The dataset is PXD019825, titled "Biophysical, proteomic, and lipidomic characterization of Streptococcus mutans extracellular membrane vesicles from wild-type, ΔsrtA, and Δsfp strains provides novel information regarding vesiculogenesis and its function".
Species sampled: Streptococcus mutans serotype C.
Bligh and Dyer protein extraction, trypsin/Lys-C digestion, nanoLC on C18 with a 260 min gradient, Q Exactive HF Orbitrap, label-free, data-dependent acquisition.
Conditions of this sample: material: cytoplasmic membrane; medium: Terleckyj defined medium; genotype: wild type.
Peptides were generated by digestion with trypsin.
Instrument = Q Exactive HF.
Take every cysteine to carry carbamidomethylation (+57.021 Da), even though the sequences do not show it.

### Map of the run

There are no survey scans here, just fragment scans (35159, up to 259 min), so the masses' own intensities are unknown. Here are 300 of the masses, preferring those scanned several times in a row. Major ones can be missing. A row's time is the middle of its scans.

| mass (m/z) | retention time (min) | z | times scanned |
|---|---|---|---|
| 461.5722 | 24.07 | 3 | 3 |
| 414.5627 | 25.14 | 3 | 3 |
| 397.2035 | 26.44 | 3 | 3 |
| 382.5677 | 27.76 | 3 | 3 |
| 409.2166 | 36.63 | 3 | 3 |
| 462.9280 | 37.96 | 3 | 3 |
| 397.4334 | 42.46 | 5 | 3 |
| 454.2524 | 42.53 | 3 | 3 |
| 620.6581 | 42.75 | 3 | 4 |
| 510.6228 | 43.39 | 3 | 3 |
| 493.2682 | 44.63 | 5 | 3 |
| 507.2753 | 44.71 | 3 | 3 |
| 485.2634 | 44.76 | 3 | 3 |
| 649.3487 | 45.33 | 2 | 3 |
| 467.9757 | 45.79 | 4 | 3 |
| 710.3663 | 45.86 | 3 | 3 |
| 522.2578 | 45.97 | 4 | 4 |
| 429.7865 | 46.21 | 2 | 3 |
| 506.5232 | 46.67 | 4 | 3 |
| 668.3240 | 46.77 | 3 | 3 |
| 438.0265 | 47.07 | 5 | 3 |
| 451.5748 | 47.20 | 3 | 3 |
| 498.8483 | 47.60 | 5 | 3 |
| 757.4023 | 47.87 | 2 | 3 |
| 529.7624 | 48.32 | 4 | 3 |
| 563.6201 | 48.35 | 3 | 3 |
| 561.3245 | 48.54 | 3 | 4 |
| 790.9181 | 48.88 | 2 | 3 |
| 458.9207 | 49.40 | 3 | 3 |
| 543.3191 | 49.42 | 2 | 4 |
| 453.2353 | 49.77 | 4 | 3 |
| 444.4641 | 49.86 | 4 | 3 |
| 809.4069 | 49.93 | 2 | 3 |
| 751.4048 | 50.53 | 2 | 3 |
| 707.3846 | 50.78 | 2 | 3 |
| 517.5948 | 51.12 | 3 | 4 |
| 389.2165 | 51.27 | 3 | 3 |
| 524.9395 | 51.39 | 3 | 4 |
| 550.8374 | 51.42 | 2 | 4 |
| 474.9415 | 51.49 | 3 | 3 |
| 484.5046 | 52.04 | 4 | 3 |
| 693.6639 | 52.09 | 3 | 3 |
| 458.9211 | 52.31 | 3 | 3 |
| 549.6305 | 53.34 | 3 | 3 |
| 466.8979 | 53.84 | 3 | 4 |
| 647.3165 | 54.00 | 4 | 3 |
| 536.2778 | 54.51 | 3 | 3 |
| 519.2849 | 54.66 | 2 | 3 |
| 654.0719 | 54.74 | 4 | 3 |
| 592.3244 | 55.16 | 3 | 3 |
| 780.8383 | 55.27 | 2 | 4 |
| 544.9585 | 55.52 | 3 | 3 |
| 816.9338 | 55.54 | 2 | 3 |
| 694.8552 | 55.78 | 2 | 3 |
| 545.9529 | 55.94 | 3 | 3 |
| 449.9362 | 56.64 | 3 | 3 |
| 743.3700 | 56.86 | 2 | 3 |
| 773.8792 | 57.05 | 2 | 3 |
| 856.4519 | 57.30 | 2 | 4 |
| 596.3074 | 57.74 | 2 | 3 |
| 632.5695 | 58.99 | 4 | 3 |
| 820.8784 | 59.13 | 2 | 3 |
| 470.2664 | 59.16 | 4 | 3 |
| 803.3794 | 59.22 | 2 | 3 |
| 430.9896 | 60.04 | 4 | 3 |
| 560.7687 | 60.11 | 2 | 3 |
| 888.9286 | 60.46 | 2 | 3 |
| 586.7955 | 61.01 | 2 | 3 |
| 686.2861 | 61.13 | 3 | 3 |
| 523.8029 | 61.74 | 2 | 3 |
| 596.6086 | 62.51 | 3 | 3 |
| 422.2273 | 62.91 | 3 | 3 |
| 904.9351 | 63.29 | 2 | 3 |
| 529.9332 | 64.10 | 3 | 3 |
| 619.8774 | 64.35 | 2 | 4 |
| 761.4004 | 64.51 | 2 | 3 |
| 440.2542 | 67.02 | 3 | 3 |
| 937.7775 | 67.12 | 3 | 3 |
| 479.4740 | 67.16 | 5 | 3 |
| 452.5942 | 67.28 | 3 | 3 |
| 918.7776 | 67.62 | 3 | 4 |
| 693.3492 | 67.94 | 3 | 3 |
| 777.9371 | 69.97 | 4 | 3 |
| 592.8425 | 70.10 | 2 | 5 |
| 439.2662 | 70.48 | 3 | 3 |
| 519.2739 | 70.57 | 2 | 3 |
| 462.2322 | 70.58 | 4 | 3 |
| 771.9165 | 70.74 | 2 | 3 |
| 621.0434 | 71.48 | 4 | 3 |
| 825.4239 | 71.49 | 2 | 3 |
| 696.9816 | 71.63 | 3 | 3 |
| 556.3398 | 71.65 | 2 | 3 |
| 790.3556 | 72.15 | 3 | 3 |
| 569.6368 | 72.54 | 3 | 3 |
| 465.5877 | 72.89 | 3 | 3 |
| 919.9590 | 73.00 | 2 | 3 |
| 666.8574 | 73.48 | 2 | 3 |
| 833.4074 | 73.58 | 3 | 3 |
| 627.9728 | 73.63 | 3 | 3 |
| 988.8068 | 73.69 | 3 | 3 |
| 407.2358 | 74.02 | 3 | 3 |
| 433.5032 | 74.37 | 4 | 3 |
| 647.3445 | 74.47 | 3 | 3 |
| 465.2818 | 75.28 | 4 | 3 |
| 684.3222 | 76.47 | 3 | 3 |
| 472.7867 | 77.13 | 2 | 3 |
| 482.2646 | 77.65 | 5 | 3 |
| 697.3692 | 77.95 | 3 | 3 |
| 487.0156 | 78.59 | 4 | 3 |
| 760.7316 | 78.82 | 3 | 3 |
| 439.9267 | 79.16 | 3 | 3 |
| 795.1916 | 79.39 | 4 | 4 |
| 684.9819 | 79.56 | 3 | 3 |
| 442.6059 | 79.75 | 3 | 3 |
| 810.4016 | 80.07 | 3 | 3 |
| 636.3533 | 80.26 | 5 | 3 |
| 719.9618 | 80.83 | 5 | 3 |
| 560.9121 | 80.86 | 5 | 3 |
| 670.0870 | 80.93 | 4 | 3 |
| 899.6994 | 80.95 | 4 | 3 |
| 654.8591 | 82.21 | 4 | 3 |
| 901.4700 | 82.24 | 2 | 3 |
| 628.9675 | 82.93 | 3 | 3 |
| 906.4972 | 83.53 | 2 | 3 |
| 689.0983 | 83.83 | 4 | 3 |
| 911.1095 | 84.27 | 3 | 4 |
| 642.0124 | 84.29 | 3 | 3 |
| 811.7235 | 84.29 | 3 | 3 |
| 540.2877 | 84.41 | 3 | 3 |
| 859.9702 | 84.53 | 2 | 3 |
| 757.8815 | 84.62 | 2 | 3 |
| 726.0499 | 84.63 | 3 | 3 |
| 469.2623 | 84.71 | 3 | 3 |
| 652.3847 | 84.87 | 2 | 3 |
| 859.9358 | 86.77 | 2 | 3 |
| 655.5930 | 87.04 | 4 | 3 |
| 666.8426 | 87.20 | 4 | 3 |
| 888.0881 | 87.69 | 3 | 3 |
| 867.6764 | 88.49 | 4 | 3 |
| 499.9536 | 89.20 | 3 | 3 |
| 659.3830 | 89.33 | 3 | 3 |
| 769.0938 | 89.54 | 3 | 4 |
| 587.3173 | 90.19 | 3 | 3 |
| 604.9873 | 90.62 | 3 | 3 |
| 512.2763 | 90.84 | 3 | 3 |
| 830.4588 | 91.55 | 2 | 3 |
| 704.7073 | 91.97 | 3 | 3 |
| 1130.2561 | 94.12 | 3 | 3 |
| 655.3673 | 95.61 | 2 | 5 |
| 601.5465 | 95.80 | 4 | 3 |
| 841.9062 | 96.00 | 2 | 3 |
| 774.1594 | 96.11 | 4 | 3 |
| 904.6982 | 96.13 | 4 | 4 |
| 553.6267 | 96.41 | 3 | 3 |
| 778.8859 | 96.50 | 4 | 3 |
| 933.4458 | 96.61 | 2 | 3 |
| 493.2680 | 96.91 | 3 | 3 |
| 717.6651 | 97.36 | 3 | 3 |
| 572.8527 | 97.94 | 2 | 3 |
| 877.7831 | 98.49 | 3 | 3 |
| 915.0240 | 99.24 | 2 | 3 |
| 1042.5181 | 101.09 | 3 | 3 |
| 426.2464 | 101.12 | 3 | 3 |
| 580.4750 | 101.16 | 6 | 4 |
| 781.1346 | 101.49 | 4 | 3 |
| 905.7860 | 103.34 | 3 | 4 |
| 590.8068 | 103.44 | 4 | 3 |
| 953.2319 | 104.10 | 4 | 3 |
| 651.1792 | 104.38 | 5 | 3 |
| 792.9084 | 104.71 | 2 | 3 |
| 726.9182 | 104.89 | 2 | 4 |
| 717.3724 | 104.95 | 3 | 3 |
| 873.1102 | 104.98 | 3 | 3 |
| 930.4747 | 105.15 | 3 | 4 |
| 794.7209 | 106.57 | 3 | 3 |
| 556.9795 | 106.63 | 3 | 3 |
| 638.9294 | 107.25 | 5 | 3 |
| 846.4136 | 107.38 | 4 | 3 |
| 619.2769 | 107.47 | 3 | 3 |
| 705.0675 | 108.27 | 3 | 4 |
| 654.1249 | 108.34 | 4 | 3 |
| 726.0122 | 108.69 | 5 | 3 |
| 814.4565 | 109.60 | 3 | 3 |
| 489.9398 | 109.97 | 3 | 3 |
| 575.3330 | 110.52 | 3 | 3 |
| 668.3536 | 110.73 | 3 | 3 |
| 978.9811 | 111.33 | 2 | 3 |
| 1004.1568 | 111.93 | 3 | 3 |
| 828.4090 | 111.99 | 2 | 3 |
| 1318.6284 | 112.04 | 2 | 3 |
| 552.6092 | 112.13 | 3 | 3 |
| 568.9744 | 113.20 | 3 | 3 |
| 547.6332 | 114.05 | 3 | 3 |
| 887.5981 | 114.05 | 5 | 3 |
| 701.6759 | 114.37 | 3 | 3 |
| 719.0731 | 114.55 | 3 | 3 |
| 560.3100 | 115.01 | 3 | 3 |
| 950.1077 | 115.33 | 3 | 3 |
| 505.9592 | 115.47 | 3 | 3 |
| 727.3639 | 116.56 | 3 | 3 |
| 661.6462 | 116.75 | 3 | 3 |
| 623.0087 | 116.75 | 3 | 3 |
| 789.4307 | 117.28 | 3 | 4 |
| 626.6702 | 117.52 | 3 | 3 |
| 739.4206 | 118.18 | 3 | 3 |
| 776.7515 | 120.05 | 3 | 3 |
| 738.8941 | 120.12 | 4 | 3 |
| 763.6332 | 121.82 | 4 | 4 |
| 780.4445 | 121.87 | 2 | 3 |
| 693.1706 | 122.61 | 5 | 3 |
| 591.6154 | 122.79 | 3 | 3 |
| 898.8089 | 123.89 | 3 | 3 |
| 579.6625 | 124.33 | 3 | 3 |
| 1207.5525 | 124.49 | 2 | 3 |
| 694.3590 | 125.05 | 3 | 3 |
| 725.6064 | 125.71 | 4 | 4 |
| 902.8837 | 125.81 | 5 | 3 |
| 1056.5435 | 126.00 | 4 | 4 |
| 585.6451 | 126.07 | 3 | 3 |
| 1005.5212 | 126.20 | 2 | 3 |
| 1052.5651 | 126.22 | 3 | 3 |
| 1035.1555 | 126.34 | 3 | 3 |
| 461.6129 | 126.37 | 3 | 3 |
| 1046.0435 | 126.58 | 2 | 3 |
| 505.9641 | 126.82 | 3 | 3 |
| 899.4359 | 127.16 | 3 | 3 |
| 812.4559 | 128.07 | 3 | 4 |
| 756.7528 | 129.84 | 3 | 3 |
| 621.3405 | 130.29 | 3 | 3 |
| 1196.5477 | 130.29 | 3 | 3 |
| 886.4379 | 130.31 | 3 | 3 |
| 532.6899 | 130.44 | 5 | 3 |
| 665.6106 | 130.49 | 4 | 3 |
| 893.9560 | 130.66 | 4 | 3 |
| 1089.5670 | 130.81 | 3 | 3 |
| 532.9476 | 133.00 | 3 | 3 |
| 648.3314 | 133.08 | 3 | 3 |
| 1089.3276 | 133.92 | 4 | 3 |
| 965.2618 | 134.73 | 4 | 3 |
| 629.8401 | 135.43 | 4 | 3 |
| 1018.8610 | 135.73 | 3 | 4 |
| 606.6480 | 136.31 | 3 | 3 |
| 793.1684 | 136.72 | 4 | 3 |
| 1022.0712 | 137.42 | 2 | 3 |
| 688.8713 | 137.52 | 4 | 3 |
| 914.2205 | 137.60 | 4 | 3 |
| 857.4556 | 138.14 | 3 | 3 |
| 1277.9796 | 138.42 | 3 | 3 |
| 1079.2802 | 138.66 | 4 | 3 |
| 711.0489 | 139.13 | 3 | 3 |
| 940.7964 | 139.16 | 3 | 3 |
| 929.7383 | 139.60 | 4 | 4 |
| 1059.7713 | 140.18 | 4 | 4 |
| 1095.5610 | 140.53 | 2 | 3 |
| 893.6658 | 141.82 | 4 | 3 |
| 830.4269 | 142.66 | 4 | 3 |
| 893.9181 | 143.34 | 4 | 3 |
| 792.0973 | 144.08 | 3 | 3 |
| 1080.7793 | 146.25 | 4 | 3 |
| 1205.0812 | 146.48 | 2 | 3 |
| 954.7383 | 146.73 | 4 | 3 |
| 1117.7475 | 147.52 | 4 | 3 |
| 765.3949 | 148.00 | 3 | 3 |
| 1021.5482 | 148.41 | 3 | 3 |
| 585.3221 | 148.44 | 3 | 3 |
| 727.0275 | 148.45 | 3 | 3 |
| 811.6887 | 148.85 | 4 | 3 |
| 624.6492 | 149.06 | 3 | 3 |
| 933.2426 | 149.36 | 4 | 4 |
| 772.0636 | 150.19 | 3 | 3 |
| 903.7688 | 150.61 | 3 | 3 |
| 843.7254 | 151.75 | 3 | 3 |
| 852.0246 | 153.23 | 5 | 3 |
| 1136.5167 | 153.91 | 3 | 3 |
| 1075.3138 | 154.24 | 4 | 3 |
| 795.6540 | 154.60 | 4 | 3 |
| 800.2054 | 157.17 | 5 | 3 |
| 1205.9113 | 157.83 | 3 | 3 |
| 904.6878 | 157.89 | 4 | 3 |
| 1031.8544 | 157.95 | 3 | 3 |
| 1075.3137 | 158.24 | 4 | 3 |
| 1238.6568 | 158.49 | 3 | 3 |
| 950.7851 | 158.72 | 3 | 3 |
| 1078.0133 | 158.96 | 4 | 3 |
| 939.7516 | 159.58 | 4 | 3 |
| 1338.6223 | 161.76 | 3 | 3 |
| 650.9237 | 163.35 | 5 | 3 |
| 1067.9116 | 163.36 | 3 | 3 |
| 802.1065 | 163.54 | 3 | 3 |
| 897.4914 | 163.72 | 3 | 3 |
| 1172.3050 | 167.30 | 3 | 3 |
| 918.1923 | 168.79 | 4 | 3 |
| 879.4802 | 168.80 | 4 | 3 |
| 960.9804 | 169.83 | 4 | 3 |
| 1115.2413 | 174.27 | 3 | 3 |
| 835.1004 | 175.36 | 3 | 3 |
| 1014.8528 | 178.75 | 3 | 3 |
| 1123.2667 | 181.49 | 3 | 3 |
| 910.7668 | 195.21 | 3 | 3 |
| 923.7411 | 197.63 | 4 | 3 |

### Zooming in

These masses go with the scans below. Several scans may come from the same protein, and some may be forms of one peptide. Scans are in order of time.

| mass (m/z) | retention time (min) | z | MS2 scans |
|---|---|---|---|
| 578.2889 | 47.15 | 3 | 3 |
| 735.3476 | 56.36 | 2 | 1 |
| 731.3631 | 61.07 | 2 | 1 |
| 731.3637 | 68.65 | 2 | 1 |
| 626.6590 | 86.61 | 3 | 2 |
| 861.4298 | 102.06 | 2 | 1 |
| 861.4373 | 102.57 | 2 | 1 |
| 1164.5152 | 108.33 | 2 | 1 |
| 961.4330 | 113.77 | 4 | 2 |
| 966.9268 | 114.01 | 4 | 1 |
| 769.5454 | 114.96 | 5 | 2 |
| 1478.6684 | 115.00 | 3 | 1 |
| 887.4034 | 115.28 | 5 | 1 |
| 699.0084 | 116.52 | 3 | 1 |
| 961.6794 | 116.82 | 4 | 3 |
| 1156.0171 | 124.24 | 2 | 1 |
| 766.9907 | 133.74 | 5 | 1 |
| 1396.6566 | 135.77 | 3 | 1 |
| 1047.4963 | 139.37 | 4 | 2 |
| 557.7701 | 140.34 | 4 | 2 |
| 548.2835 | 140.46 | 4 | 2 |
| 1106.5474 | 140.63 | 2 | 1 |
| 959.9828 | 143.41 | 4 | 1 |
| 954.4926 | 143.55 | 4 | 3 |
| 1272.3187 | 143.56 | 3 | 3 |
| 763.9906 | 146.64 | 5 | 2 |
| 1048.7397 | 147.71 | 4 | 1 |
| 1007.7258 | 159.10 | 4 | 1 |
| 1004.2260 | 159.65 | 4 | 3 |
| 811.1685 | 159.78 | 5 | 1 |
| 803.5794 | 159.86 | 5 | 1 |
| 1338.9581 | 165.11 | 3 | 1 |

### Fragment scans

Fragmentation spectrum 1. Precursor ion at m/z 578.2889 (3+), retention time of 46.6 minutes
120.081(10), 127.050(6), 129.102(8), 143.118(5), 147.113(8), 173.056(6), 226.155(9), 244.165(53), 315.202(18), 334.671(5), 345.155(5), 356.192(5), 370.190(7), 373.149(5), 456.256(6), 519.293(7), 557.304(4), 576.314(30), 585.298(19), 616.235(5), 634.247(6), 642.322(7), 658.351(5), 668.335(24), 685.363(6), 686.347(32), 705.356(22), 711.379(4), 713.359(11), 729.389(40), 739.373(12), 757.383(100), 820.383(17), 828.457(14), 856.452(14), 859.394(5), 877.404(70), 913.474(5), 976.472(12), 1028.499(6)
Peptide: ERGLETAVGDEGGFAPK
Match probability: 0.99
Peak annotations: b7 (757.383) | y9 (877.404) | y2 (244.165) | a7 (729.389) | b6 (686.347) | y6 (576.314) | b6-H2O (668.335) | y7 (705.356) | b5 (585.298) | y3 (315.202) | y8 (820.383) | b8 (856.452) | a8 (828.457) | b7-H2O (739.373) | y10 (976.472) | imm. F (120.081) | y2-H2O (226.155) | y1-H2O (129.102) | y1 (147.113) | b7-H2O^2+ (370.190) | y5 (519.293) | internal-GD (173.056) | b10 (1028.499) | b4 (456.256) | y9-H2O (859.394) | b6-H2O^2+ (334.671) | b9 (913.474) | a6 (658.351) | a5 (557.304)

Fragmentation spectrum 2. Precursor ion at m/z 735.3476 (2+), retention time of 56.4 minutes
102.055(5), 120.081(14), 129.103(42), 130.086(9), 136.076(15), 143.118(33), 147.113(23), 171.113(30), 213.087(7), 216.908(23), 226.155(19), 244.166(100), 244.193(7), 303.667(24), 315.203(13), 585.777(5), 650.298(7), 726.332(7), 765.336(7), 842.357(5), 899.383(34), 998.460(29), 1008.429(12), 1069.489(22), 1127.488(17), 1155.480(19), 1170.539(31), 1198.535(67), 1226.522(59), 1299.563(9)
Compared with scan 1, this peptide measures about 263.16 Da lighter. Recurring here: scan 1's y1, y2 and y3. Moved by the same mass: scan 1's b10 to 765.336 (b8 here).
Peptide: GLETAVGDEGGFAPK and a sodium ion in place of a proton (+21.982 Da), position not fixed by the fragments
Match probability: 0.90
Peak annotations: y2 (244.166) | a13 (1198.535) | b13 (1226.522) | y1-H2O (129.103) | y9 (899.383) | a2 (143.118) | y12 (1170.539) | b2 (171.113) | y10 (998.460) | y1 (147.113) | y11 (1069.489) | b12 (1155.480) | y2-H2O (226.155) | imm. F (120.081) | y3 (315.203) | b11 (1008.429) | y13 (1299.563) | y1-NH3 (130.086) | y13^2+ (650.298) | precursor-H2O^2+ (726.332) | b8 (765.336) | imm. E (102.055) | y12^2+ (585.777) | y8 (842.357)

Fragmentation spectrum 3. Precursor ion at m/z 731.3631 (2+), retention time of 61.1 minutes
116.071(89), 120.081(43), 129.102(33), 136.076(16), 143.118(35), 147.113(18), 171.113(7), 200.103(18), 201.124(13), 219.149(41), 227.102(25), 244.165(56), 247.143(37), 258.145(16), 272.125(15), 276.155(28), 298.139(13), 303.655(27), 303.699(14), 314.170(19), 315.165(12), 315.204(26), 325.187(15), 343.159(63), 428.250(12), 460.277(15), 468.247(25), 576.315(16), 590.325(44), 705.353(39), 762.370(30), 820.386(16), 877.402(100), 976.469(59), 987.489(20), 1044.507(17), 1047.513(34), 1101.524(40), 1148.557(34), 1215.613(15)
Compared with scan 2, the neutral mass is about 7.97 Da lighter. Recurring here: scan 2's b2, y1, y2 and y3.
Peptide: GLE(+14.02)TAVGDEGGFAPK
Match probability: 0.90
Peak annotations: y9 (877.402) | internal-AVGD (343.159) | y10 (976.469) | y2 (244.165) | imm. F (120.081) | y7 (705.353) | a2 (143.118) | y12 (1148.557) | y11 (1047.513) | y1-H2O (129.102) | y3 (315.204) | b5-H2O (468.247) | b3 (314.170) | y1 (147.113) | y8 (820.386) | y6 (576.315) | internal-VGD (272.125) | b2 (171.113)

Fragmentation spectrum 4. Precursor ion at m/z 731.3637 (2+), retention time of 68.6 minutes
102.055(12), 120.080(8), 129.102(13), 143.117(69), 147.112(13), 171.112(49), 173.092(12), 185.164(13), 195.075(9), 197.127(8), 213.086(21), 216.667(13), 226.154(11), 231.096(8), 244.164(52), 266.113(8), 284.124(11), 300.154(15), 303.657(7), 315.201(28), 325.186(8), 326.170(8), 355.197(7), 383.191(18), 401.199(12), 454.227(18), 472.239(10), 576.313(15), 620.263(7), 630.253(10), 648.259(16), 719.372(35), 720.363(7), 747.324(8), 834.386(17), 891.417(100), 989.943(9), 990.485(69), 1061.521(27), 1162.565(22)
The same precursor as scan 3, but 8 min later. A modification may sit on another residue here, which would move the fragments between the two sites. Shared peaks include scan 3's b2, y1, y2, y3 and y6.
Peptide: GLETAVGDE(+14.02)GGFAPK
Match probability: 0.90
Peak annotations: y9 (891.417) | y10 (990.485) | a2 (143.117) | y2 (244.164) | b2 (171.112) | y7 (719.372) | y3 (315.201) | y11 (1061.521) | y12 (1162.565) | internal-ET-H2O (213.086) | b4-H2O (383.191) | b5-H2O (454.227) | b3 (300.154) | y6 (576.313) | y1-H2O (129.102) | y1 (147.112) | imm. E (102.055) | internal-TA (173.092) | b4 (401.199) | y2-H2O (226.154) | b5 (472.239) | imm. F (120.080) | internal-ET (231.096)

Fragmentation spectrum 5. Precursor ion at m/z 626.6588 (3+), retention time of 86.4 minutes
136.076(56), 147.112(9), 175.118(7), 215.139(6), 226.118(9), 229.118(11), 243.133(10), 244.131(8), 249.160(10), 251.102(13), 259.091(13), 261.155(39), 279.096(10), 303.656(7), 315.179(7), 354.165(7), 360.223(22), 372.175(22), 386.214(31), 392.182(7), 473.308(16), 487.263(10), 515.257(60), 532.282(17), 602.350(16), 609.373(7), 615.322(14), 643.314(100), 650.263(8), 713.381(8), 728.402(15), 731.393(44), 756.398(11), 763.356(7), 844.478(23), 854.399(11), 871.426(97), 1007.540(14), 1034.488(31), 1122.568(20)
Peptide: RSAAEQIDYIEELVNK
Match probability: 0.99
Peak annotations: b6 (643.314) | b8 (871.426) | b5 (515.257) | imm. Y (136.076) | y6 (731.393) | y2 (261.155) | b4 (386.214) | b9 (1034.488) | y7 (844.478) | internal-IEE (372.175) | y3 (360.223) | y9 (1122.568) | y5 (602.350) | y4 (473.308) | a7 (728.402) | y8 (1007.540) | a6 (615.322) | internal-DY-CO (251.102) | internal-EE (259.091) | internal-ID (229.118) | b8-NH3 (854.399) | b7 (756.398) | internal-IE (243.133) | internal-DY (279.096) | a5 (487.263) | y1 (147.112) | y2-NH3 (244.131) | y6-H2O (713.381) | internal-IEE-H2O (354.165) | b3 (315.179) | internal-IDY (392.182) | internal-IE-CO (215.139)

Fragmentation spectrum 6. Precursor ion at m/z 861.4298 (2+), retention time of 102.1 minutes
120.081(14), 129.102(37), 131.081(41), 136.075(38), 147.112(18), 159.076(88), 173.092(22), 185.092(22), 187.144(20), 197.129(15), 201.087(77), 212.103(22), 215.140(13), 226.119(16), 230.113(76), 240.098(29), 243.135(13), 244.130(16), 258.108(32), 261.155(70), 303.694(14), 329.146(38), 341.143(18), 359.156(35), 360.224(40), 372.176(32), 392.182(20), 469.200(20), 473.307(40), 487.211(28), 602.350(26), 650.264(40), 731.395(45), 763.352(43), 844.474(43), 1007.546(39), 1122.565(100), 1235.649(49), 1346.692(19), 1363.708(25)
Compared with scan 5, the neutral mass is about 156.11 Da lighter. Shared peaks include scan 5's y2, y3, y4, y5, y6, y7, y8 and y9. Moved by the same mass: scan 5's b5 to 359.156 (b4 here), b6 to 487.211 (b5 here).
Peptide: SAAEQIDYIEELVNK
Match probability: 0.99
Peak annotations: y9 (1122.565) | b2 (159.076) | internal-AE (201.087) | b3 (230.113) | y2 (261.155) | y10 (1235.649) | y6 (731.395) | y7 (844.474) | a2 (131.081) | y3 (360.224) | y4 (473.307) | y8 (1007.546) | internal-AEQ (329.146) | imm. Y (136.075) | y1-H2O (129.102) | b4 (359.156) | internal-IEE (372.176) | internal-EQ (258.108) | internal-EQ-H2O (240.098) | b5 (487.211) | y5 (602.350) | y11 (1363.708) | internal-AE-CO (173.092) | b3-H2O (212.103) | internal-IDY (392.182) | b5-H2O (469.200) | y11-NH3 (1346.692) | y1 (147.112) | b4-H2O (341.143) | y2-NH3 (244.130) | internal-IE-CO (215.140) | internal-IE (243.135)

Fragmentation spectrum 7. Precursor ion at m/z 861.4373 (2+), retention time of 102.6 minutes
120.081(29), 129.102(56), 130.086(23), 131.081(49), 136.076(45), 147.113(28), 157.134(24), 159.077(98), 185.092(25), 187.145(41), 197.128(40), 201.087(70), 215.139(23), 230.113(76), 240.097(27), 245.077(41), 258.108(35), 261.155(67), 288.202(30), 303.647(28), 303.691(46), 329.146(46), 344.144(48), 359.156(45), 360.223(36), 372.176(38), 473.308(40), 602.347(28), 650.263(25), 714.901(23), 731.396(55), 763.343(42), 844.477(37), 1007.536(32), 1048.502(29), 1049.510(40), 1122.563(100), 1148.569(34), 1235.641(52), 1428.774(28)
The same precursor as scan 6. The peaks in common include that scan's y3, y4, y5, y6, y7, y8, y9 and y10.
Peptide: SAAEQIDYIEELVNK
Match probability: 0.99
Peak annotations: y9 (1122.563) | b2 (159.077) | b3 (230.113) | internal-AE (201.087) | y2 (261.155) | y1-H2O (129.102) | y6 (731.396) | y10 (1235.641) | a2 (131.081) | internal-AEQ (329.146) | b4 (359.156) | imm. Y (136.076) | y4 (473.308) | internal-IEE (372.176) | y7 (844.477) | y3 (360.223) | internal-EQ (258.108) | y8 (1007.536) | y5 (602.347) | y1 (147.113) | internal-EQ-H2O (240.097) | y1-NH3 (130.086)

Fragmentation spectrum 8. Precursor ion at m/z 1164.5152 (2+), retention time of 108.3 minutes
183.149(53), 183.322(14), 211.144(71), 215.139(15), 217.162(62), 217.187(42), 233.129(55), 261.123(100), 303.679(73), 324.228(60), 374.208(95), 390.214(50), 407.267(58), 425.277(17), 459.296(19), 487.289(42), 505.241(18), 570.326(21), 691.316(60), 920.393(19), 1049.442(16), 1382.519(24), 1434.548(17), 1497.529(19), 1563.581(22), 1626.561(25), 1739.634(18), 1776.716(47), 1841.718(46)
Peptide: YPIITIEDAM(+15.99)DENDWDGWK as its M+1 isotope
Match probability: 0.99
Peak annotations: b2 (261.123) | b3 (374.208) | internal-PI (211.144) | internal-PII (324.228) | y5 (691.316) | a2 (233.129) | internal-PI-CO (183.149) | y3 (390.214) | b4 (487.289) | y11 (1382.519) | b5-H2O (570.326) | y7 (920.393) | y12 (1497.529) | a4 (459.296) | y4 (505.241) | internal-PIIT (425.277) | y8 (1049.442) | internal-IT (215.139)

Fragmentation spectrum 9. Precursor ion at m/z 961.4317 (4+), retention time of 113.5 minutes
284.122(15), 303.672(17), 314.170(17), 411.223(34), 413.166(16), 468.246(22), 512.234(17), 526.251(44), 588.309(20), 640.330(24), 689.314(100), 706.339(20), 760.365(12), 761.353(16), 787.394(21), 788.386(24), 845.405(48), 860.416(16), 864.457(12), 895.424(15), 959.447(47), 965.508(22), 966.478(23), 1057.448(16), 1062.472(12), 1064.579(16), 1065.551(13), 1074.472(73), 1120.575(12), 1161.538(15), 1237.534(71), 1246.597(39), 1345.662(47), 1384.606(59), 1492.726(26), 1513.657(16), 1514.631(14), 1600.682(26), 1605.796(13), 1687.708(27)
Peptide: AIETAGYKPGEEVFLGFDCASSEFYDNGVYDYTK
Match probability: 0.99
Peak annotations: y5 (689.314) | y9 (1074.472) | y10 (1237.534) | y11 (1384.606) | y7 (845.405) | y8 (959.447) | b13 (1345.662) | y4 (526.251) | b12 (1246.597) | y3 (411.223) | y14 (1687.708) | b14 (1492.726) | y13 (1600.682) | y6 (788.386) | b5-H2O (468.246) | b7 (706.339) | internal-PGEEV (512.234) | b3 (314.170) | y9-NH3 (1057.448) | y12 (1513.657) | internal-PGEE (413.166) | internal-PGE (284.122) | b15 (1605.796)

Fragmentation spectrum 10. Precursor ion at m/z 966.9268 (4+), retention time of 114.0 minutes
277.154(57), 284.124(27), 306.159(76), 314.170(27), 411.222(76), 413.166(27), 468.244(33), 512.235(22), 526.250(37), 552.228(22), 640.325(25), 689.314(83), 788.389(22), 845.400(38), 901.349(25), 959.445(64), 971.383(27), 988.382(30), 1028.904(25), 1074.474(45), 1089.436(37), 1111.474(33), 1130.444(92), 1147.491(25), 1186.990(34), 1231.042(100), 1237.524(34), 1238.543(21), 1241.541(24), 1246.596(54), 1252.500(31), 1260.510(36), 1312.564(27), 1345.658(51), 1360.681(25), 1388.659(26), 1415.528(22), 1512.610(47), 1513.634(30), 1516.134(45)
Peptide: AIETAGYKPGEEVFLGFDCASSEFYDNGVYDYTK with a sodium ion in place of a proton (+21.982 Da) (unlocalised)
Match probability: 0.40
Also possible: anything else (0.60)
Peak annotations: y19^2+ (1130.444) | y5 (689.314) | y3 (411.222) | y8 (959.445) | b12 (1246.596) | b13 (1345.658) | y26^2+ (1516.134) | y9 (1074.474) | y7 (845.400) | y4 (526.250) | y21^2+ (1260.510) | y20^2+ (1186.990) | y10 (1237.524) | b5-H2O (468.244) | b3 (314.170) | internal-PGEE (413.166) | internal-PGE (284.124) | internal-PGEEV (512.235) | y6 (788.389)

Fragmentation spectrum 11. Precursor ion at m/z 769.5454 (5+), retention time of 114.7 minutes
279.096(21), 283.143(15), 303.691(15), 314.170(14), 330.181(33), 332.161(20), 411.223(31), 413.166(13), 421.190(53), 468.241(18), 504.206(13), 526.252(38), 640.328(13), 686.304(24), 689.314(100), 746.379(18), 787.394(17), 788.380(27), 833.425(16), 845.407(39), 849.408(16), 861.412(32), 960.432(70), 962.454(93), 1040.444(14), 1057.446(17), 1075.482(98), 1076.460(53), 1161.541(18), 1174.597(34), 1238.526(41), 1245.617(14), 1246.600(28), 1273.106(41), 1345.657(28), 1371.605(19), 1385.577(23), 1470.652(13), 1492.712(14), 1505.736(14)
Relative to scan 9, this peptide measures about 0.99 Da heavier. The peaks in common include scan 9's b12, b13, b14, y3, y4, y5, y6 and y7. Moved by the same mass: that scan's y8 to 960.432, y10 to 1238.526, y11 to 1385.577.
Peptide: AIETAGYKPGEEVFLGFDCASSEFYDN(+0.98)GVYDYTK
Match probability: 0.90
Peak annotations: y5 (689.314) | y8 (960.432) | y10 (1238.526) | y7 (845.407) | y4 (526.252) | y3 (411.223) | b12 (1246.600) | b13 (1345.657) | y6 (788.380) | y11 (1385.577) | internal-YD (279.096) | b5-H2O (468.241) | y9-H2O (1057.446) | b3 (314.170) | b14 (1492.712) | internal-PGEE (413.166)

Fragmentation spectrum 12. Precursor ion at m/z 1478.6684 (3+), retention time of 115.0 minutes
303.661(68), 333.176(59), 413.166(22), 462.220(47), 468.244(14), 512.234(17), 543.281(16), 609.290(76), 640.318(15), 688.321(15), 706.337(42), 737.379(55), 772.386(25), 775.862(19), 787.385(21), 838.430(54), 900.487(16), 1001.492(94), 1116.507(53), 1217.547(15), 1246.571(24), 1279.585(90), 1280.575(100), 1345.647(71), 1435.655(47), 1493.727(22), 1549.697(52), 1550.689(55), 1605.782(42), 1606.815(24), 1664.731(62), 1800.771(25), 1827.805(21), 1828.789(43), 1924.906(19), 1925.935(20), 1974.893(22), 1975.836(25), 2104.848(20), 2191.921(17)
Relative to scan 11, the neutral mass is about 590.29 Da heavier. Shared peaks include that scan's b13. Moved by the same mass: that scan's y5 to 1279.585 (y10 here), y10 to 1828.789 (y15 here), y11 to 1975.836 (y16 here).
Peptide: AIETAGYKPGEEVFLGFDCASSEFYDN(+0.98)GVYDYTKFEGEK
Match probability: 0.75
Also possible: AIETAGYKPGEEVFLGFDCASSEFYDNGVYDYTKFEGEK as its M+1 isotope (0.05); anything else (0.20)
The extra dalton could be deamidation or an isotope peak.
Peak annotations (best match): y8 (1001.492) | y10 (1279.585) | y5 (609.290) | b13 (1345.647) | y3 (333.176) | y13 (1550.689) | y6 (737.379) | y7 (838.430) | y9 (1116.507) | y4 (462.220) | y12 (1435.655) | y15 (1828.789) | b7 (706.337) | y31^2+ (1800.771) | y16 (1975.836) | b12 (1246.571) | y34^2+ (1974.893) | internal-PGEE (413.166) | b18 (1924.906) | y13^2+ (775.862) | y18 (2191.921) | internal-PGEEV (512.234) | b6 (543.281) | b7-H2O (688.321) | b5-H2O (468.244)

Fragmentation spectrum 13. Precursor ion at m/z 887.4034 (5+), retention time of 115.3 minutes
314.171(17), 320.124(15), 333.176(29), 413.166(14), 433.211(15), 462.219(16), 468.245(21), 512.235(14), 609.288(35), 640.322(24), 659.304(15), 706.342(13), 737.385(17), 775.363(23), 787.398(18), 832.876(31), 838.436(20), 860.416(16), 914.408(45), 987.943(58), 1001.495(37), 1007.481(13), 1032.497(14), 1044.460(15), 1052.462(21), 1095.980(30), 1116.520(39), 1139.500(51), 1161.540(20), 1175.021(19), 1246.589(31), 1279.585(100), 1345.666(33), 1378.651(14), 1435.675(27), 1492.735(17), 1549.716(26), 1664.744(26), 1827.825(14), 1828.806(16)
Compared with scan 9, this peptide measures about 590.28 Da heavier. The peaks in common include scan 9's b3, b7, b12, b13 and b14. Moved by the same mass: scan 9's y3 to 1001.495 (y8 here), y4 to 1116.520 (y9 here), y5 to 1279.585 (y10 here), y6 to 1378.651 (y11 here), y7 to 1435.675 (y12 here).
Peptide: AIETAGYKPGEEVFLGFDCASSEFYDNGVYDYTKFEGEK
Match probability: 0.99
Peak annotations: y10 (1279.585) | y16^2+ (987.943) | y19^2+ (1139.500) | y15^2+ (914.408) | y9 (1116.520) | y8 (1001.495) | y5 (609.288) | b13 (1345.666) | b12 (1246.589) | y14^2+ (832.876) | y18^2+ (1095.980) | y3 (333.176) | y12 (1435.675) | y14 (1664.744) | y13 (1549.716) | y13^2+ (775.363) | b5-H2O (468.245) | y17^2+ (1052.462) | y7 (838.436) | y20^2+ (1175.021) | y6 (737.385) | b14 (1492.735) | b3 (314.171) | y4 (462.219) | internal-LGFD (433.211) | internal-GFD (320.124) | internal-PGEEVF (659.304) | y11 (1378.651) | internal-PGEEV (512.235) | internal-PGEE (413.166) | b7 (706.342)

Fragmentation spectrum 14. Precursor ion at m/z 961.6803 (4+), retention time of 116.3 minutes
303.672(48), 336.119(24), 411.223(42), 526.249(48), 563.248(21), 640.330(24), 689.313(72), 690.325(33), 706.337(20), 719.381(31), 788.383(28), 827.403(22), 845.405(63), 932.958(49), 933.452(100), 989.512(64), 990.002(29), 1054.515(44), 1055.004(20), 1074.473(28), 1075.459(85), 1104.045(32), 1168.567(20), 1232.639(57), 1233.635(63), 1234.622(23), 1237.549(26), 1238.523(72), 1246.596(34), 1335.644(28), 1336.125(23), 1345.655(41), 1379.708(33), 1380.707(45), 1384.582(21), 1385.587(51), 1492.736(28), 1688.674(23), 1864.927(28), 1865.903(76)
The same neutral mass as scan 11, in a different charge state, but 2 min later. The peaks in common include scan 11's b14, y3, y4, y5, y6, y7, y10 and y11.
Peptide: AIETAGYKPGEEVFLGFDCASSEFYDN(+0.98)GVYDYTK
Match probability: 0.85
Also possible: anything else (0.15)
Peak annotations: y9 (1075.459) | y10 (1238.523) | y5 (689.313) | y7 (845.405) | y11 (1385.587) | y4 (526.249) | y3 (411.223) | b13 (1345.655) | b12 (1246.596) | y6 (788.383) | b14 (1492.736) | y14 (1688.674) | y7-H2O (827.403) | b7 (706.337)

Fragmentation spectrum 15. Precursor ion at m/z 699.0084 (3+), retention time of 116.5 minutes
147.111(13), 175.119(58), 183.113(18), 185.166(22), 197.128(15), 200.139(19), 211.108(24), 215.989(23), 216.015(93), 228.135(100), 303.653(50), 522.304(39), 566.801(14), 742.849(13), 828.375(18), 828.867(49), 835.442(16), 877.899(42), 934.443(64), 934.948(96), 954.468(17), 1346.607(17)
Peptide: VQLVGDDFFVTNTDYLAR, carrying a sodium ion in place of a proton (+21.982 Da) at an undetermined site
Match probability: 0.40
Also possible: anything else (0.60)
Peak annotations: b2 (228.135) | y16^2+ iso1 (934.948) | y16^2+ (934.443) | y1 (175.119) | y15^2+ (877.899) | y4 (522.304) | b2-NH3 (211.108) | a2 (200.139) | y14^2+ (828.375)

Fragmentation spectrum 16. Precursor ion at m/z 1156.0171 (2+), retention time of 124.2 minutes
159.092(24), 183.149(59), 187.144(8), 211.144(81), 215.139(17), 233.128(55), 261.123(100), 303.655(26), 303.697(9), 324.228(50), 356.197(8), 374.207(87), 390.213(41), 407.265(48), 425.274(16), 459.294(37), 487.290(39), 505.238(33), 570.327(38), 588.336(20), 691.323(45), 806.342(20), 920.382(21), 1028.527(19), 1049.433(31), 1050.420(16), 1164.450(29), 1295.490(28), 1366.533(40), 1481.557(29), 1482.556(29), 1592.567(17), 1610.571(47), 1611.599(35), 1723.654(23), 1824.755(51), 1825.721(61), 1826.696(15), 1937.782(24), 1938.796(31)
Peptide: YPIITIEDAMDENDWDGWK
Match probability: 0.99
Peak annotations: b2 (261.123) | b3 (374.207) | internal-PI (211.144) | internal-PI-CO (183.149) | a2 (233.128) | y15 (1824.755) | internal-PII (324.228) | y5 (691.323) | y3 (390.213) | y11 (1366.533) | b4 (487.290) | b5-H2O (570.327) | a4 (459.294) | y4 (505.238) | y8 (1049.433) | y9 (1164.450) | y12 iso1 (1482.556) | y12 (1481.557) | y10 (1295.490) | imm. W (159.092) | y7 (920.382) | y6 (806.342) | b5 (588.336) | y13-H2O (1592.567) | internal-IT (215.139) | internal-PIIT (425.274) | b3-H2O (356.197) | internal-IT-CO (187.144)

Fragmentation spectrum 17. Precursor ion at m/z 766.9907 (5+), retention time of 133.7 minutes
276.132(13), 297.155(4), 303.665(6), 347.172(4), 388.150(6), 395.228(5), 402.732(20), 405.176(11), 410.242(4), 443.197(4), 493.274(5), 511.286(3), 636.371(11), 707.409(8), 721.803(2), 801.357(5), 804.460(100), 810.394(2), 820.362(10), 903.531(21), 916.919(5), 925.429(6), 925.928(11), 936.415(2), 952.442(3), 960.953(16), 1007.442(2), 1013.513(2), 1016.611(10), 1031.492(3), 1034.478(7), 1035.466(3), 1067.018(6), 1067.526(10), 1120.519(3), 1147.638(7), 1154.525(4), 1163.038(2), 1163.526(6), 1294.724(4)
Peptide: VLPTPMM(+15.99)NIINGGSHSDAPIAFQEFM(+15.99)IVPAGAPTFK
Match probability: 0.30
Also possible: VLPTPM(+15.99)MNIINGGSHSDAPIAFQEFM(+15.99)IVPAGAPTFK (0.30); anything else (0.40)
The doubt is over which residue is modified.
Peak annotations (best match): b21^2+ iso1 (1067.526) | y11 (1147.638) | b21^2+ (1067.018) | y3 (395.228) | b20^2+ (1031.492) | b9 (1013.513)

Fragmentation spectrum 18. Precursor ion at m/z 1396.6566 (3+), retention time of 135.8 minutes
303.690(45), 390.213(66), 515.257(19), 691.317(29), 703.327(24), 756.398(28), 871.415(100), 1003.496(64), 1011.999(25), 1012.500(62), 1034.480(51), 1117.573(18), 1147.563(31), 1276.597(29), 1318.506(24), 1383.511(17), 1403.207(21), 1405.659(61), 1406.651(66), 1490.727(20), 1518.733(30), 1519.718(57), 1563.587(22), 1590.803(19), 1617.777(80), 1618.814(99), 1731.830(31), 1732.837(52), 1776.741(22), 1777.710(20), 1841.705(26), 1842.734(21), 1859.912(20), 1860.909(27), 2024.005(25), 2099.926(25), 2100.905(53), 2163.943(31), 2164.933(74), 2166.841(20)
Peptide: RSAAEQIDYIEELVN(+0.98)KYPIITIEDAM(+15.99)DENDWDGWK as its M+1 isotope
Match probability: 0.70
Also possible: RSAAEQIDYIEELVNKYPIITIEDAM(+15.99)DEN(+0.98)DWDGWK as its M+1 isotope (0.20)
Peak annotations (best match): b8 (871.415) | y18 iso1 (2164.933) | y3 (390.213) | b12 iso1 (1406.651) | b17-H2O^2+ (1003.496) | b17^2+ (1012.500) | b12 (1405.659) | b15 (1732.837) | b9 (1034.480) | b10 (1147.563) | y18 (2163.943) | b13 (1518.733) | y5 (691.317) | b11 (1276.597) | b7 (756.398) | b16 (1860.909) | b17 (2024.005) | b12^2+ (703.327) | b24^2+ (1403.207) | b5 (515.257) | b19^2+ (1117.573)

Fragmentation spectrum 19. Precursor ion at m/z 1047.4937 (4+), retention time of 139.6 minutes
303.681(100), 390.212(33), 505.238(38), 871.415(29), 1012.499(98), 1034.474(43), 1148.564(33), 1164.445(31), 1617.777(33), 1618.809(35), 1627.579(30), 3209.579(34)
Peptide: RSAAEQIDYIEELVN(+0.98)KYPIITIEDAM(+15.99)DENDWDGWK
Match probability: 0.25
Also possible: RSAAEQIDYIEELVNKYPIITIEDAM(+15.99)DEN(+0.98)DWDGWK (0.05); anything else (0.70)
The doubt is over which residue is modified.
Peak annotations (best match): b17^2+ (1012.499) | b9 (1034.474) | y4 (505.238) | y3 (390.212) | b14 (1617.777) | y9 (1164.445) | b8 (871.415)

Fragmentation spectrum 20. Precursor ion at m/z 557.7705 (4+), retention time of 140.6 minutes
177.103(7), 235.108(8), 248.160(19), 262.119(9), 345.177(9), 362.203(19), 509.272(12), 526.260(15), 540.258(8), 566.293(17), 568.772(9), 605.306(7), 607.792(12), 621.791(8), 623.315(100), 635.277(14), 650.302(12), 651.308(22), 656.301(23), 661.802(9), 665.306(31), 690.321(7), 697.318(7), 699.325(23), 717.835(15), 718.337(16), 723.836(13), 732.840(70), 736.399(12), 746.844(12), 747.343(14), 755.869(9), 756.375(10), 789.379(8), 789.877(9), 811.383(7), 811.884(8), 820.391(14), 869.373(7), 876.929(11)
Peptide: unidentified

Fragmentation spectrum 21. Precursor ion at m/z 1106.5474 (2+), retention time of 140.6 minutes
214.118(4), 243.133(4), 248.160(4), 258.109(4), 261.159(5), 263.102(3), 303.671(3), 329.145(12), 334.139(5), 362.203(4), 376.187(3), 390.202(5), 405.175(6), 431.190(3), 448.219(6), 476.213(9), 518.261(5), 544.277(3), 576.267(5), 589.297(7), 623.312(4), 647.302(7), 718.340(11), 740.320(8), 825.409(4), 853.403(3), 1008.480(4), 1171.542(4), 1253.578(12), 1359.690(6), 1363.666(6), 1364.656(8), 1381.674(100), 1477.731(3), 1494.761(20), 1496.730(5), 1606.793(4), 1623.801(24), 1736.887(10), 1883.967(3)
Peptide: no reliable match

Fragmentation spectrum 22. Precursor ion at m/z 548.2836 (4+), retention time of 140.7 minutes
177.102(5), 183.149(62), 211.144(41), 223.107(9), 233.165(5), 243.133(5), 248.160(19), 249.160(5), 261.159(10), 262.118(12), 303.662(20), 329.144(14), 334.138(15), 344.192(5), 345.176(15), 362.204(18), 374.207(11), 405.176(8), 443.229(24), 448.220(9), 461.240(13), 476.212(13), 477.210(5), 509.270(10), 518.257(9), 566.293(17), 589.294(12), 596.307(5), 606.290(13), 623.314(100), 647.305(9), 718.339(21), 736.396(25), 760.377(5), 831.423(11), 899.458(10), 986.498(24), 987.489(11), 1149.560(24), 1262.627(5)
Peptide: AAADFLEIPLYSYLGGFNTK
Match probability: 0.99
Peak annotations: y6 (623.314) | internal-IP-CO (183.149) | internal-IP (211.144) | y7 (736.396) | y10 (1149.560) | y9 (986.498) | b7 (718.339) | y2 (248.160) | y3 (362.204) | y5 (566.293) | y3-NH3 (345.176) | internal-ADF (334.138) | b4 (329.144) | internal-PLYS (461.240) | b5 (476.212) | y6-NH3 (606.290) | internal-FN (262.118) | b6 (589.294) | b8 (831.423) | internal-PLY (374.207) | y4 (509.270) | internal-FL (261.159) | y8 (899.458) | a5 (448.220) | internal-AADF (405.176) | internal-FL-CO (233.165) | y3-H2O (344.192) | y11 (1262.627) | internal-LE (243.133)

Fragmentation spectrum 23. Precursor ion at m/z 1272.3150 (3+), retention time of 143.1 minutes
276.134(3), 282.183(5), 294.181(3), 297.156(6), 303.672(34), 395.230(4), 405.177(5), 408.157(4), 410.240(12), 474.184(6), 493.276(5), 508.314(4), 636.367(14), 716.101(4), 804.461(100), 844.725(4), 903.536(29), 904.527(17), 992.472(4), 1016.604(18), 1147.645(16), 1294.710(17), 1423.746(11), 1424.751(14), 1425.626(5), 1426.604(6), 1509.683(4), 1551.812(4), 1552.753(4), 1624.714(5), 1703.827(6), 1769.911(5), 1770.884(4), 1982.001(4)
Peptide: VLPTPMMNIINGGSHSDAPIAFQEFM(+15.99)IVPAGAPTFK
Match probability: 0.60
Also possible: anything else (0.40)
Peak annotations: y12 (1294.710) | y11 (1147.645) | y13 iso1 (1424.751) | y13 (1423.746) | y16 (1769.911) | b5 (508.314) | y14 (1551.812) | y3 (395.230) | y2 (294.181)

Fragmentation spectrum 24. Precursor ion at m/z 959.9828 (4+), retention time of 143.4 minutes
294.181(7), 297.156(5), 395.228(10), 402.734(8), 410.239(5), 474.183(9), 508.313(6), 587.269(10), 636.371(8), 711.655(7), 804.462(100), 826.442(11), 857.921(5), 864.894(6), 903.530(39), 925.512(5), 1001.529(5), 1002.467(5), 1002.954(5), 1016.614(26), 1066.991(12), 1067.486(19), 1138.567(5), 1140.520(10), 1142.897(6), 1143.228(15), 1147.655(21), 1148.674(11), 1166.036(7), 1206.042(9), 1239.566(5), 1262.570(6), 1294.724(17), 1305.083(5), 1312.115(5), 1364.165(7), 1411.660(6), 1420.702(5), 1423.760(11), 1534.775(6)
Peptide: unknown

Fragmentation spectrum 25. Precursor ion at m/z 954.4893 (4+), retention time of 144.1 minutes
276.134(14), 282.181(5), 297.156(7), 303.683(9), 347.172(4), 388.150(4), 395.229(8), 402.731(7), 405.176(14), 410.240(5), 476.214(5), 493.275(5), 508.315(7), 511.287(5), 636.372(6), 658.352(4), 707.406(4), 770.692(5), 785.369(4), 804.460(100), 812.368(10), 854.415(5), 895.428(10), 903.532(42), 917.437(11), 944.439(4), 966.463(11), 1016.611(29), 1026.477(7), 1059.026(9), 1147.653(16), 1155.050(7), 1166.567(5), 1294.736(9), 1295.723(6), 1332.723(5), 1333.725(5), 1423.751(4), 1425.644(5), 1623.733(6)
Peptide: VLPTPMMNIINGGSHSDAPIAFQEFM(+15.99)IVPAGAPTFK
Match probability: 0.40
Also possible: anything else (0.60)
Peak annotations: b21^2+ (1059.026) | y3 (395.229) | b5 (508.315) | y13 (1423.751)

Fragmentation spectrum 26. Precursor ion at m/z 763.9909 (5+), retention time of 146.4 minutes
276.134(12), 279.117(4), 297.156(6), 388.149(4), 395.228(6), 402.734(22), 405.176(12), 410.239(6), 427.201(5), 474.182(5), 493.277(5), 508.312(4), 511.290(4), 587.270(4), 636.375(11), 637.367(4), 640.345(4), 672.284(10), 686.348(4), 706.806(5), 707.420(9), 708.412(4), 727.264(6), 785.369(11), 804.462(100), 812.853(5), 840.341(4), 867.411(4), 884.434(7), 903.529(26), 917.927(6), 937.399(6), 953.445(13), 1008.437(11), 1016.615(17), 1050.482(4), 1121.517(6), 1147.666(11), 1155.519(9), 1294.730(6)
Peptide: VLPTPMMNIINGGSHSDAPIAFQEFM(+15.99)IVPAGAPTFK as its M+1 isotope
Match probability: 0.25
Also possible: VLPTPMMNIIN(+0.98)GGSHSDAPIAFQEFM(+15.99)IVPAGAPTFK (0.05); anything else (0.70)
The extra dalton could be deamidation or an isotope peak.
Peak annotations (best match): b8 (884.434) | y3 (395.228) | b5 (508.312) | b8-NH3 (867.411)

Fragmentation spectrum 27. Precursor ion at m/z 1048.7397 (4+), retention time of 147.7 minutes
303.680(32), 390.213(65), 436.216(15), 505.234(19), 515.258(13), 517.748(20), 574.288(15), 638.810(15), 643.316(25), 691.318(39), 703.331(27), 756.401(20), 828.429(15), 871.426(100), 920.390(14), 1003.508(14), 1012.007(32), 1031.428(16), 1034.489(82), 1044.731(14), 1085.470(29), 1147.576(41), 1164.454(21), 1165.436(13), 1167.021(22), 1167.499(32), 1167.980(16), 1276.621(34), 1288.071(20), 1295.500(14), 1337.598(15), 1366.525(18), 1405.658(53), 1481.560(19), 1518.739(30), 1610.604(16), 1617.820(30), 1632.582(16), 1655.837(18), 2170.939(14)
Peptide: not identified

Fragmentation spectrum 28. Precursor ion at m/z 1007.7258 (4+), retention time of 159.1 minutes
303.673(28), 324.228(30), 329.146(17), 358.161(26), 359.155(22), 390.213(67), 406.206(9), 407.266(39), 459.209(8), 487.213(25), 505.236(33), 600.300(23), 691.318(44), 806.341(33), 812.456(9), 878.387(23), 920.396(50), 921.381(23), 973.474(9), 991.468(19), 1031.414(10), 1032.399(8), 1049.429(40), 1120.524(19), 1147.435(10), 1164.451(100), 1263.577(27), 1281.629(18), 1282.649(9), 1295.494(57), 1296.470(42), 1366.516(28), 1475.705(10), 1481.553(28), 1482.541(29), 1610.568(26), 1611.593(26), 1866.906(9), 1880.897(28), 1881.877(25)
Relative to scan 16, the neutral mass is about 1716.85 Da heavier. The peaks in common include scan 16's y5, y6, y7, y8, y9, y10, y11 and y12.
Peptide: SAAEQIDYIEE(+14.02)LVNKYPIITIEDAMDENDWDGWK
Match probability: 0.50
Also possible: SAAEQIDYIE(+14.02)ELVNKYPIITIEDAMDENDWDGWK (0.15); SAAEQIDYIEELVNKYPIITIE(+14.02)DAMDENDWDGWK (0.15); anything else (0.20)
The doubt is over which residue is modified.
Peak annotations (best match): y9 (1164.451) | y3 (390.213) | y10 (1295.494) | y7 (920.396) | y5 (691.318) | y8 (1049.429) | y4 (505.236) | y6 (806.341) | internal-PII (324.228) | y11 (1366.516) | b16 (1880.897) | y12 (1481.553) | b11 (1263.577) | internal-IED (358.161) | b5 (487.213) | b8 (878.387) | b6 (600.300) | b4 (359.155) | b9 (991.468) | b10 (1120.524) | internal-AEQ (329.146) | y8-H2O (1031.414) | b13 (1475.705) | y9-NH3 (1147.435) | b9-H2O (973.474) | internal-NKY (406.206) | internal-TIED (459.209) | y8-NH3 (1032.399)

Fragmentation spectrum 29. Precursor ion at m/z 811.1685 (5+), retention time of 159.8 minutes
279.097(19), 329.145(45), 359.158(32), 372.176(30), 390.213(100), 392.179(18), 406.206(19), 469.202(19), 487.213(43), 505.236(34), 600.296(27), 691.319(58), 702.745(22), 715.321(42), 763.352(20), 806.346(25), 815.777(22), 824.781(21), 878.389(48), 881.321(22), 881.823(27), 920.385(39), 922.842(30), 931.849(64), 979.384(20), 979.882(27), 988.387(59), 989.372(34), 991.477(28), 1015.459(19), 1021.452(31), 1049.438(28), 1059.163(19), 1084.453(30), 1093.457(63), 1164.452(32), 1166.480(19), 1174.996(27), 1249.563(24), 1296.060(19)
Relative to scan 16, the neutral mass is about 1740.79 Da heavier. The peaks in common include that scan's y3, y4, y5, y6, y7, y8 and y9.
Peptide: SAAEQIDYIEELVNKYPIITIEDAMDENDWDGWK with a calcium ion in place of two protons (+37.947 Da) (unlocalised)
Match probability: 0.90
Peak annotations: y3 (390.213) | y15^2+ (931.849) | y18^2+ (1093.457) | y16^2+ (988.387) | y5 (691.319) | b8 (878.389) | internal-AEQ (329.145) | b5 (487.213) | b7 (715.321) | y7 (920.385) | y4 (505.236) | b4 (359.158) | y9 (1164.452) | y18-H2O^2+ (1084.453) | y15-H2O^2+ (922.842) | internal-IEE (372.176) | y8 (1049.438) | b9 (991.477) | y19^2+ (1174.996) | y14^2+ iso1 (881.823) | b6 (600.296) | y16-NH3^2+ (979.882) | y6 (806.346) | b11 (1249.563) | y13-H2O^2+ (815.777) | y14^2+ (881.321) | y13^2+ (824.781) | y16-H2O^2+ (979.384) | b5-H2O (469.202) | y19-NH3^2+ (1166.480) | internal-NKY (406.206) | y21^2+ (1296.060) | internal-DY (279.097) | internal-IDY (392.179)

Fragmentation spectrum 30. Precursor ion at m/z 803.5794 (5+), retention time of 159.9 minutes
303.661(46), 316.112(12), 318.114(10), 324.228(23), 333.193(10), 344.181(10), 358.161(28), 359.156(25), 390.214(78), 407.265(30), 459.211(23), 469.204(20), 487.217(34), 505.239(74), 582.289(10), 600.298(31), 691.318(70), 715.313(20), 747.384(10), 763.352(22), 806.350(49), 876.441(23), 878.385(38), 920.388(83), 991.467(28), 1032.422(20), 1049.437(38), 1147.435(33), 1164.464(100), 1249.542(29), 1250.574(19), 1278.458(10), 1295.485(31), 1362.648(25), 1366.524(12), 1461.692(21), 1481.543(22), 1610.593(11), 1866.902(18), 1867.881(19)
Compared with scan 29, the neutral mass is about 37.95 Da lighter. The peaks in common include scan 29's b11, y3, y4, y5, y6, y7, y8 and y9.
Peptide: SAAEQIDYIEELVNKYPIITIEDAMDENDWDGWK
Match probability: 0.99
Peak annotations: y9 (1164.464) | y7 (920.388) | y3 (390.214) | y4 (505.239) | y5 (691.318) | y6 (806.350) | y8 (1049.437) | b8 (878.385) | b5 (487.217) | y9-NH3 (1147.435) | y10 (1295.485) | b6 (600.298) | b11 (1249.542) | internal-IED (358.161) | b9 (991.467) | b12 (1362.648) | b4 (359.156) | internal-TIED (459.211) | internal-PII (324.228) | y12 (1481.543) | b13 (1461.692) | y8-NH3 (1032.422) | b5-H2O (469.204) | b7 (715.313) | b16 (1866.902) | internal-EDA (316.112) | y11 (1366.524) | y13 (1610.593) | internal-DAM (318.114) | y10-NH3 (1278.458) | y2 (333.193) | b6-H2O (582.289) | internal-TIE (344.181)

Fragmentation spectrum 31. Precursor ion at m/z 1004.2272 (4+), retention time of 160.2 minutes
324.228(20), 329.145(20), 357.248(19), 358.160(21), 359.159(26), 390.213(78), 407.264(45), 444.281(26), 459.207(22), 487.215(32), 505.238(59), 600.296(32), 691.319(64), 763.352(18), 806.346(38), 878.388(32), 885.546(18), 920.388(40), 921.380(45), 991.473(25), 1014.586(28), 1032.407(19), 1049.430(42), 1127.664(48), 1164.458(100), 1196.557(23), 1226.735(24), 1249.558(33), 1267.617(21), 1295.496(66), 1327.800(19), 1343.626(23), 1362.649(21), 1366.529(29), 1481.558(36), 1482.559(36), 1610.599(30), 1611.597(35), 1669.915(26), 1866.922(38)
Same neutral mass as scan 30, in a different charge state and at about the same time. Recurring here: that scan's y6, y7, y8, y9, y10, y11, y12 and y13.
Peptide: SAAEQIDYIEELVNKYPIITIEDAMDENDWDGWK
Match probability: 0.90
Peak annotations: y9 (1164.458) | y3 (390.213) | y10 (1295.496) | y5 (691.319) | y4 (505.238) | y8 (1049.430) | y7 (920.388) | y6 (806.346) | b16 (1866.922) | y12 iso1 (1482.559) | y12 (1481.558) | y13 iso1 (1611.597) | b11 (1249.558) | b6 (600.296) | b5 (487.215) | b8 (878.388) | y13 (1610.599) | y11 (1366.529) | b4 (359.159) | b9 (991.473) | internal-TIED (459.207) | b12 (1362.649) | internal-IED (358.160) | internal-PII (324.228) | internal-AEQ (329.145) | y8-NH3 (1032.407)

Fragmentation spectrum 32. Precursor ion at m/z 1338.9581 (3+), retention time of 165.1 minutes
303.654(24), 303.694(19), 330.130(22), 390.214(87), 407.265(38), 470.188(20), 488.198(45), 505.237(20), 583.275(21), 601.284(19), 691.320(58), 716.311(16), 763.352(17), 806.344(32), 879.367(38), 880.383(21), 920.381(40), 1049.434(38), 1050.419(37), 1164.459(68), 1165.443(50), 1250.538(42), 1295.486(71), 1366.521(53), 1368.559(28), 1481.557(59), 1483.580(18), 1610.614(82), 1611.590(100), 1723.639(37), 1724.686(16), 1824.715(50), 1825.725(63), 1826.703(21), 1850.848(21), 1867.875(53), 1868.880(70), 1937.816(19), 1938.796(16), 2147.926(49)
Relative to scan 31, the neutral mass is about 0.97 Da heavier. Shared peaks include scan 31's y6, y7, y8, y9, y10, y11, y12 and y13. Shifted by that mass: scan 31's b5 to 488.198, b8 to 879.367, b11 to 1250.538, b16 to 1867.875.
Peptide: SAAEQ(+0.98)IDYIEELVNKYPIITIEDAMDENDWDGWK
Match probability: 0.95
Peak annotations: y3 (390.214) | y13 (1610.614) | y10 (1295.486) | b16 iso1 (1868.880) | y9 (1164.459) | y15 iso1 (1825.725) | y12 (1481.557) | y5 (691.320) | y11 (1366.521) | b16 (1867.875) | y15 (1824.715) | y18 (2147.926) | b5 (488.198) | b11 (1250.538) | y7 (920.381) | b8 (879.367) | y8 (1049.434) | y6 (806.344) | internal-AEQ(+0.98) (330.130) | b6-H2O (583.275) | b16-NH3 (1850.848) | b5-H2O (470.188) | y4 (505.237) | b6 (601.284) | y16 (1937.816) | b7 (716.311)

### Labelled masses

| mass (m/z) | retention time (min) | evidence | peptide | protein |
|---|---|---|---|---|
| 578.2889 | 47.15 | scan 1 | ERGLETAVGDEGGFAPK | eno |
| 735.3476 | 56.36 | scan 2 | GLETAVGDEGGFAPK, carrying a sodium ion in place of a proton (+21.982 Da) at an undetermined site | eno |
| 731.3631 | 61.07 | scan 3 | GLE(+14.02)TAVGDEGGFAPK | eno |
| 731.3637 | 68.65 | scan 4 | GLETAVGDE(+14.02)GGFAPK | eno |
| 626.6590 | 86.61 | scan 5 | RSAAEQIDYIEELVNK | eno |
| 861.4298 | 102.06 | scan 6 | SAAEQIDYIEELVNK | eno |
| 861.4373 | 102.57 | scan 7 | SAAEQIDYIEELVNK | eno |
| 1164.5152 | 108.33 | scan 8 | YPIITIEDAM(+15.99)DENDWDGWK as its M+1 isotope | eno |
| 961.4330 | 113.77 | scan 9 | AIETAGYKPGEEVFLGFDCASSEFYDNGVYDYTK | eno |
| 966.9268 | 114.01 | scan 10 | AIETAGYKPGEEVFLGFDCASSEFYDNGVYDYTK, carrying a sodium ion in place of a proton (+21.982 Da) at an undetermined site (only a guess) | eno, if the peptide is right |
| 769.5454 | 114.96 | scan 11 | AIETAGYKPGEEVFLGFDCASSEFYDN(+0.98)GVYDYTK | eno |
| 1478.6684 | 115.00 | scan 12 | AIETAGYKPGEEVFLGFDCASSEFYDN(+0.98)GVYDYTKFEGEK (uncertain) | eno, if the peptide is right |
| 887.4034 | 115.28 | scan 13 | AIETAGYKPGEEVFLGFDCASSEFYDNGVYDYTKFEGEK | eno |
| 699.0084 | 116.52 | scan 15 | VQLVGDDFFVTNTDYLAR and a sodium ion in place of a proton (+21.982 Da), position not fixed by the fragments (only a guess) | eno, if the peptide is right |
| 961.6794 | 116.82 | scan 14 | AIETAGYKPGEEVFLGFDCASSEFYDN(+0.98)GVYDYTK | eno |
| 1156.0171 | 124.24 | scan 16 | YPIITIEDAMDENDWDGWK | eno |
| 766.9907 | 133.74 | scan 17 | VLPTPMM(+15.99)NIINGGSHSDAPIAFQEFM(+15.99)IVPAGAPTFK (only a guess) | eno, if the peptide is right |
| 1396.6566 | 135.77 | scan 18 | RSAAEQIDYIEELVN(+0.98)KYPIITIEDAM(+15.99)DENDWDGWK as its M+1 isotope (uncertain) | eno |
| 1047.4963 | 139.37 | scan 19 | RSAAEQIDYIEELVN(+0.98)KYPIITIEDAM(+15.99)DENDWDGWK (only a guess) | eno, if the peptide is right |
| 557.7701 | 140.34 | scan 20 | unlabelled | - |
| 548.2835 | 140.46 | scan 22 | AAADFLEIPLYSYLGGFNTK | eno |
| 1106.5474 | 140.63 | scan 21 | unlabelled | - |
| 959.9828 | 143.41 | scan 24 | unlabelled | - |
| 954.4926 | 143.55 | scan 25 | VLPTPMMNIINGGSHSDAPIAFQEFM(+15.99)IVPAGAPTFK (only a guess) | eno, if the peptide is right |
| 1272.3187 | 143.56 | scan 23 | VLPTPMMNIINGGSHSDAPIAFQEFM(+15.99)IVPAGAPTFK (uncertain) | eno, if the peptide is right |
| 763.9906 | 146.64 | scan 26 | VLPTPMMNIINGGSHSDAPIAFQEFM(+15.99)IVPAGAPTFK as its M+1 isotope (only a guess) | eno, if the peptide is right |
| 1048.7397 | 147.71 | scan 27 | unlabelled | - |
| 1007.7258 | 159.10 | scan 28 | SAAEQIDYIEE(+14.02)LVNKYPIITIEDAMDENDWDGWK (site uncertain) | eno |
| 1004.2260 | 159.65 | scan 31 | SAAEQIDYIEELVNKYPIITIEDAMDENDWDGWK | eno |
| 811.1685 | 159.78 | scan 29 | SAAEQIDYIEELVNKYPIITIEDAMDENDWDGWK with a calcium ion in place of two protons (+37.947 Da); the site is not settled | eno |
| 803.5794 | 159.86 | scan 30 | SAAEQIDYIEELVNKYPIITIEDAMDENDWDGWK | eno |
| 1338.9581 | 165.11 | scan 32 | SAAEQ(+0.98)IDYIEELVNKYPIITIEDAMDENDWDGWK | eno |

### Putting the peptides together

- Scans 1, 2, 3, 4, 5, 6, 7, 8, 9, 11, 13, 14, 16, 18, 22, 28, 29, 30, 31 and 32: 10 peptides of Enolase (eno, Q8DTS9). These scans cover residues 121-140, 195-211, 225-263 and 267-301 of its 432 residues. Scans 10, 12, 15, 17, 19, 23, 25 and 26 may belong here too.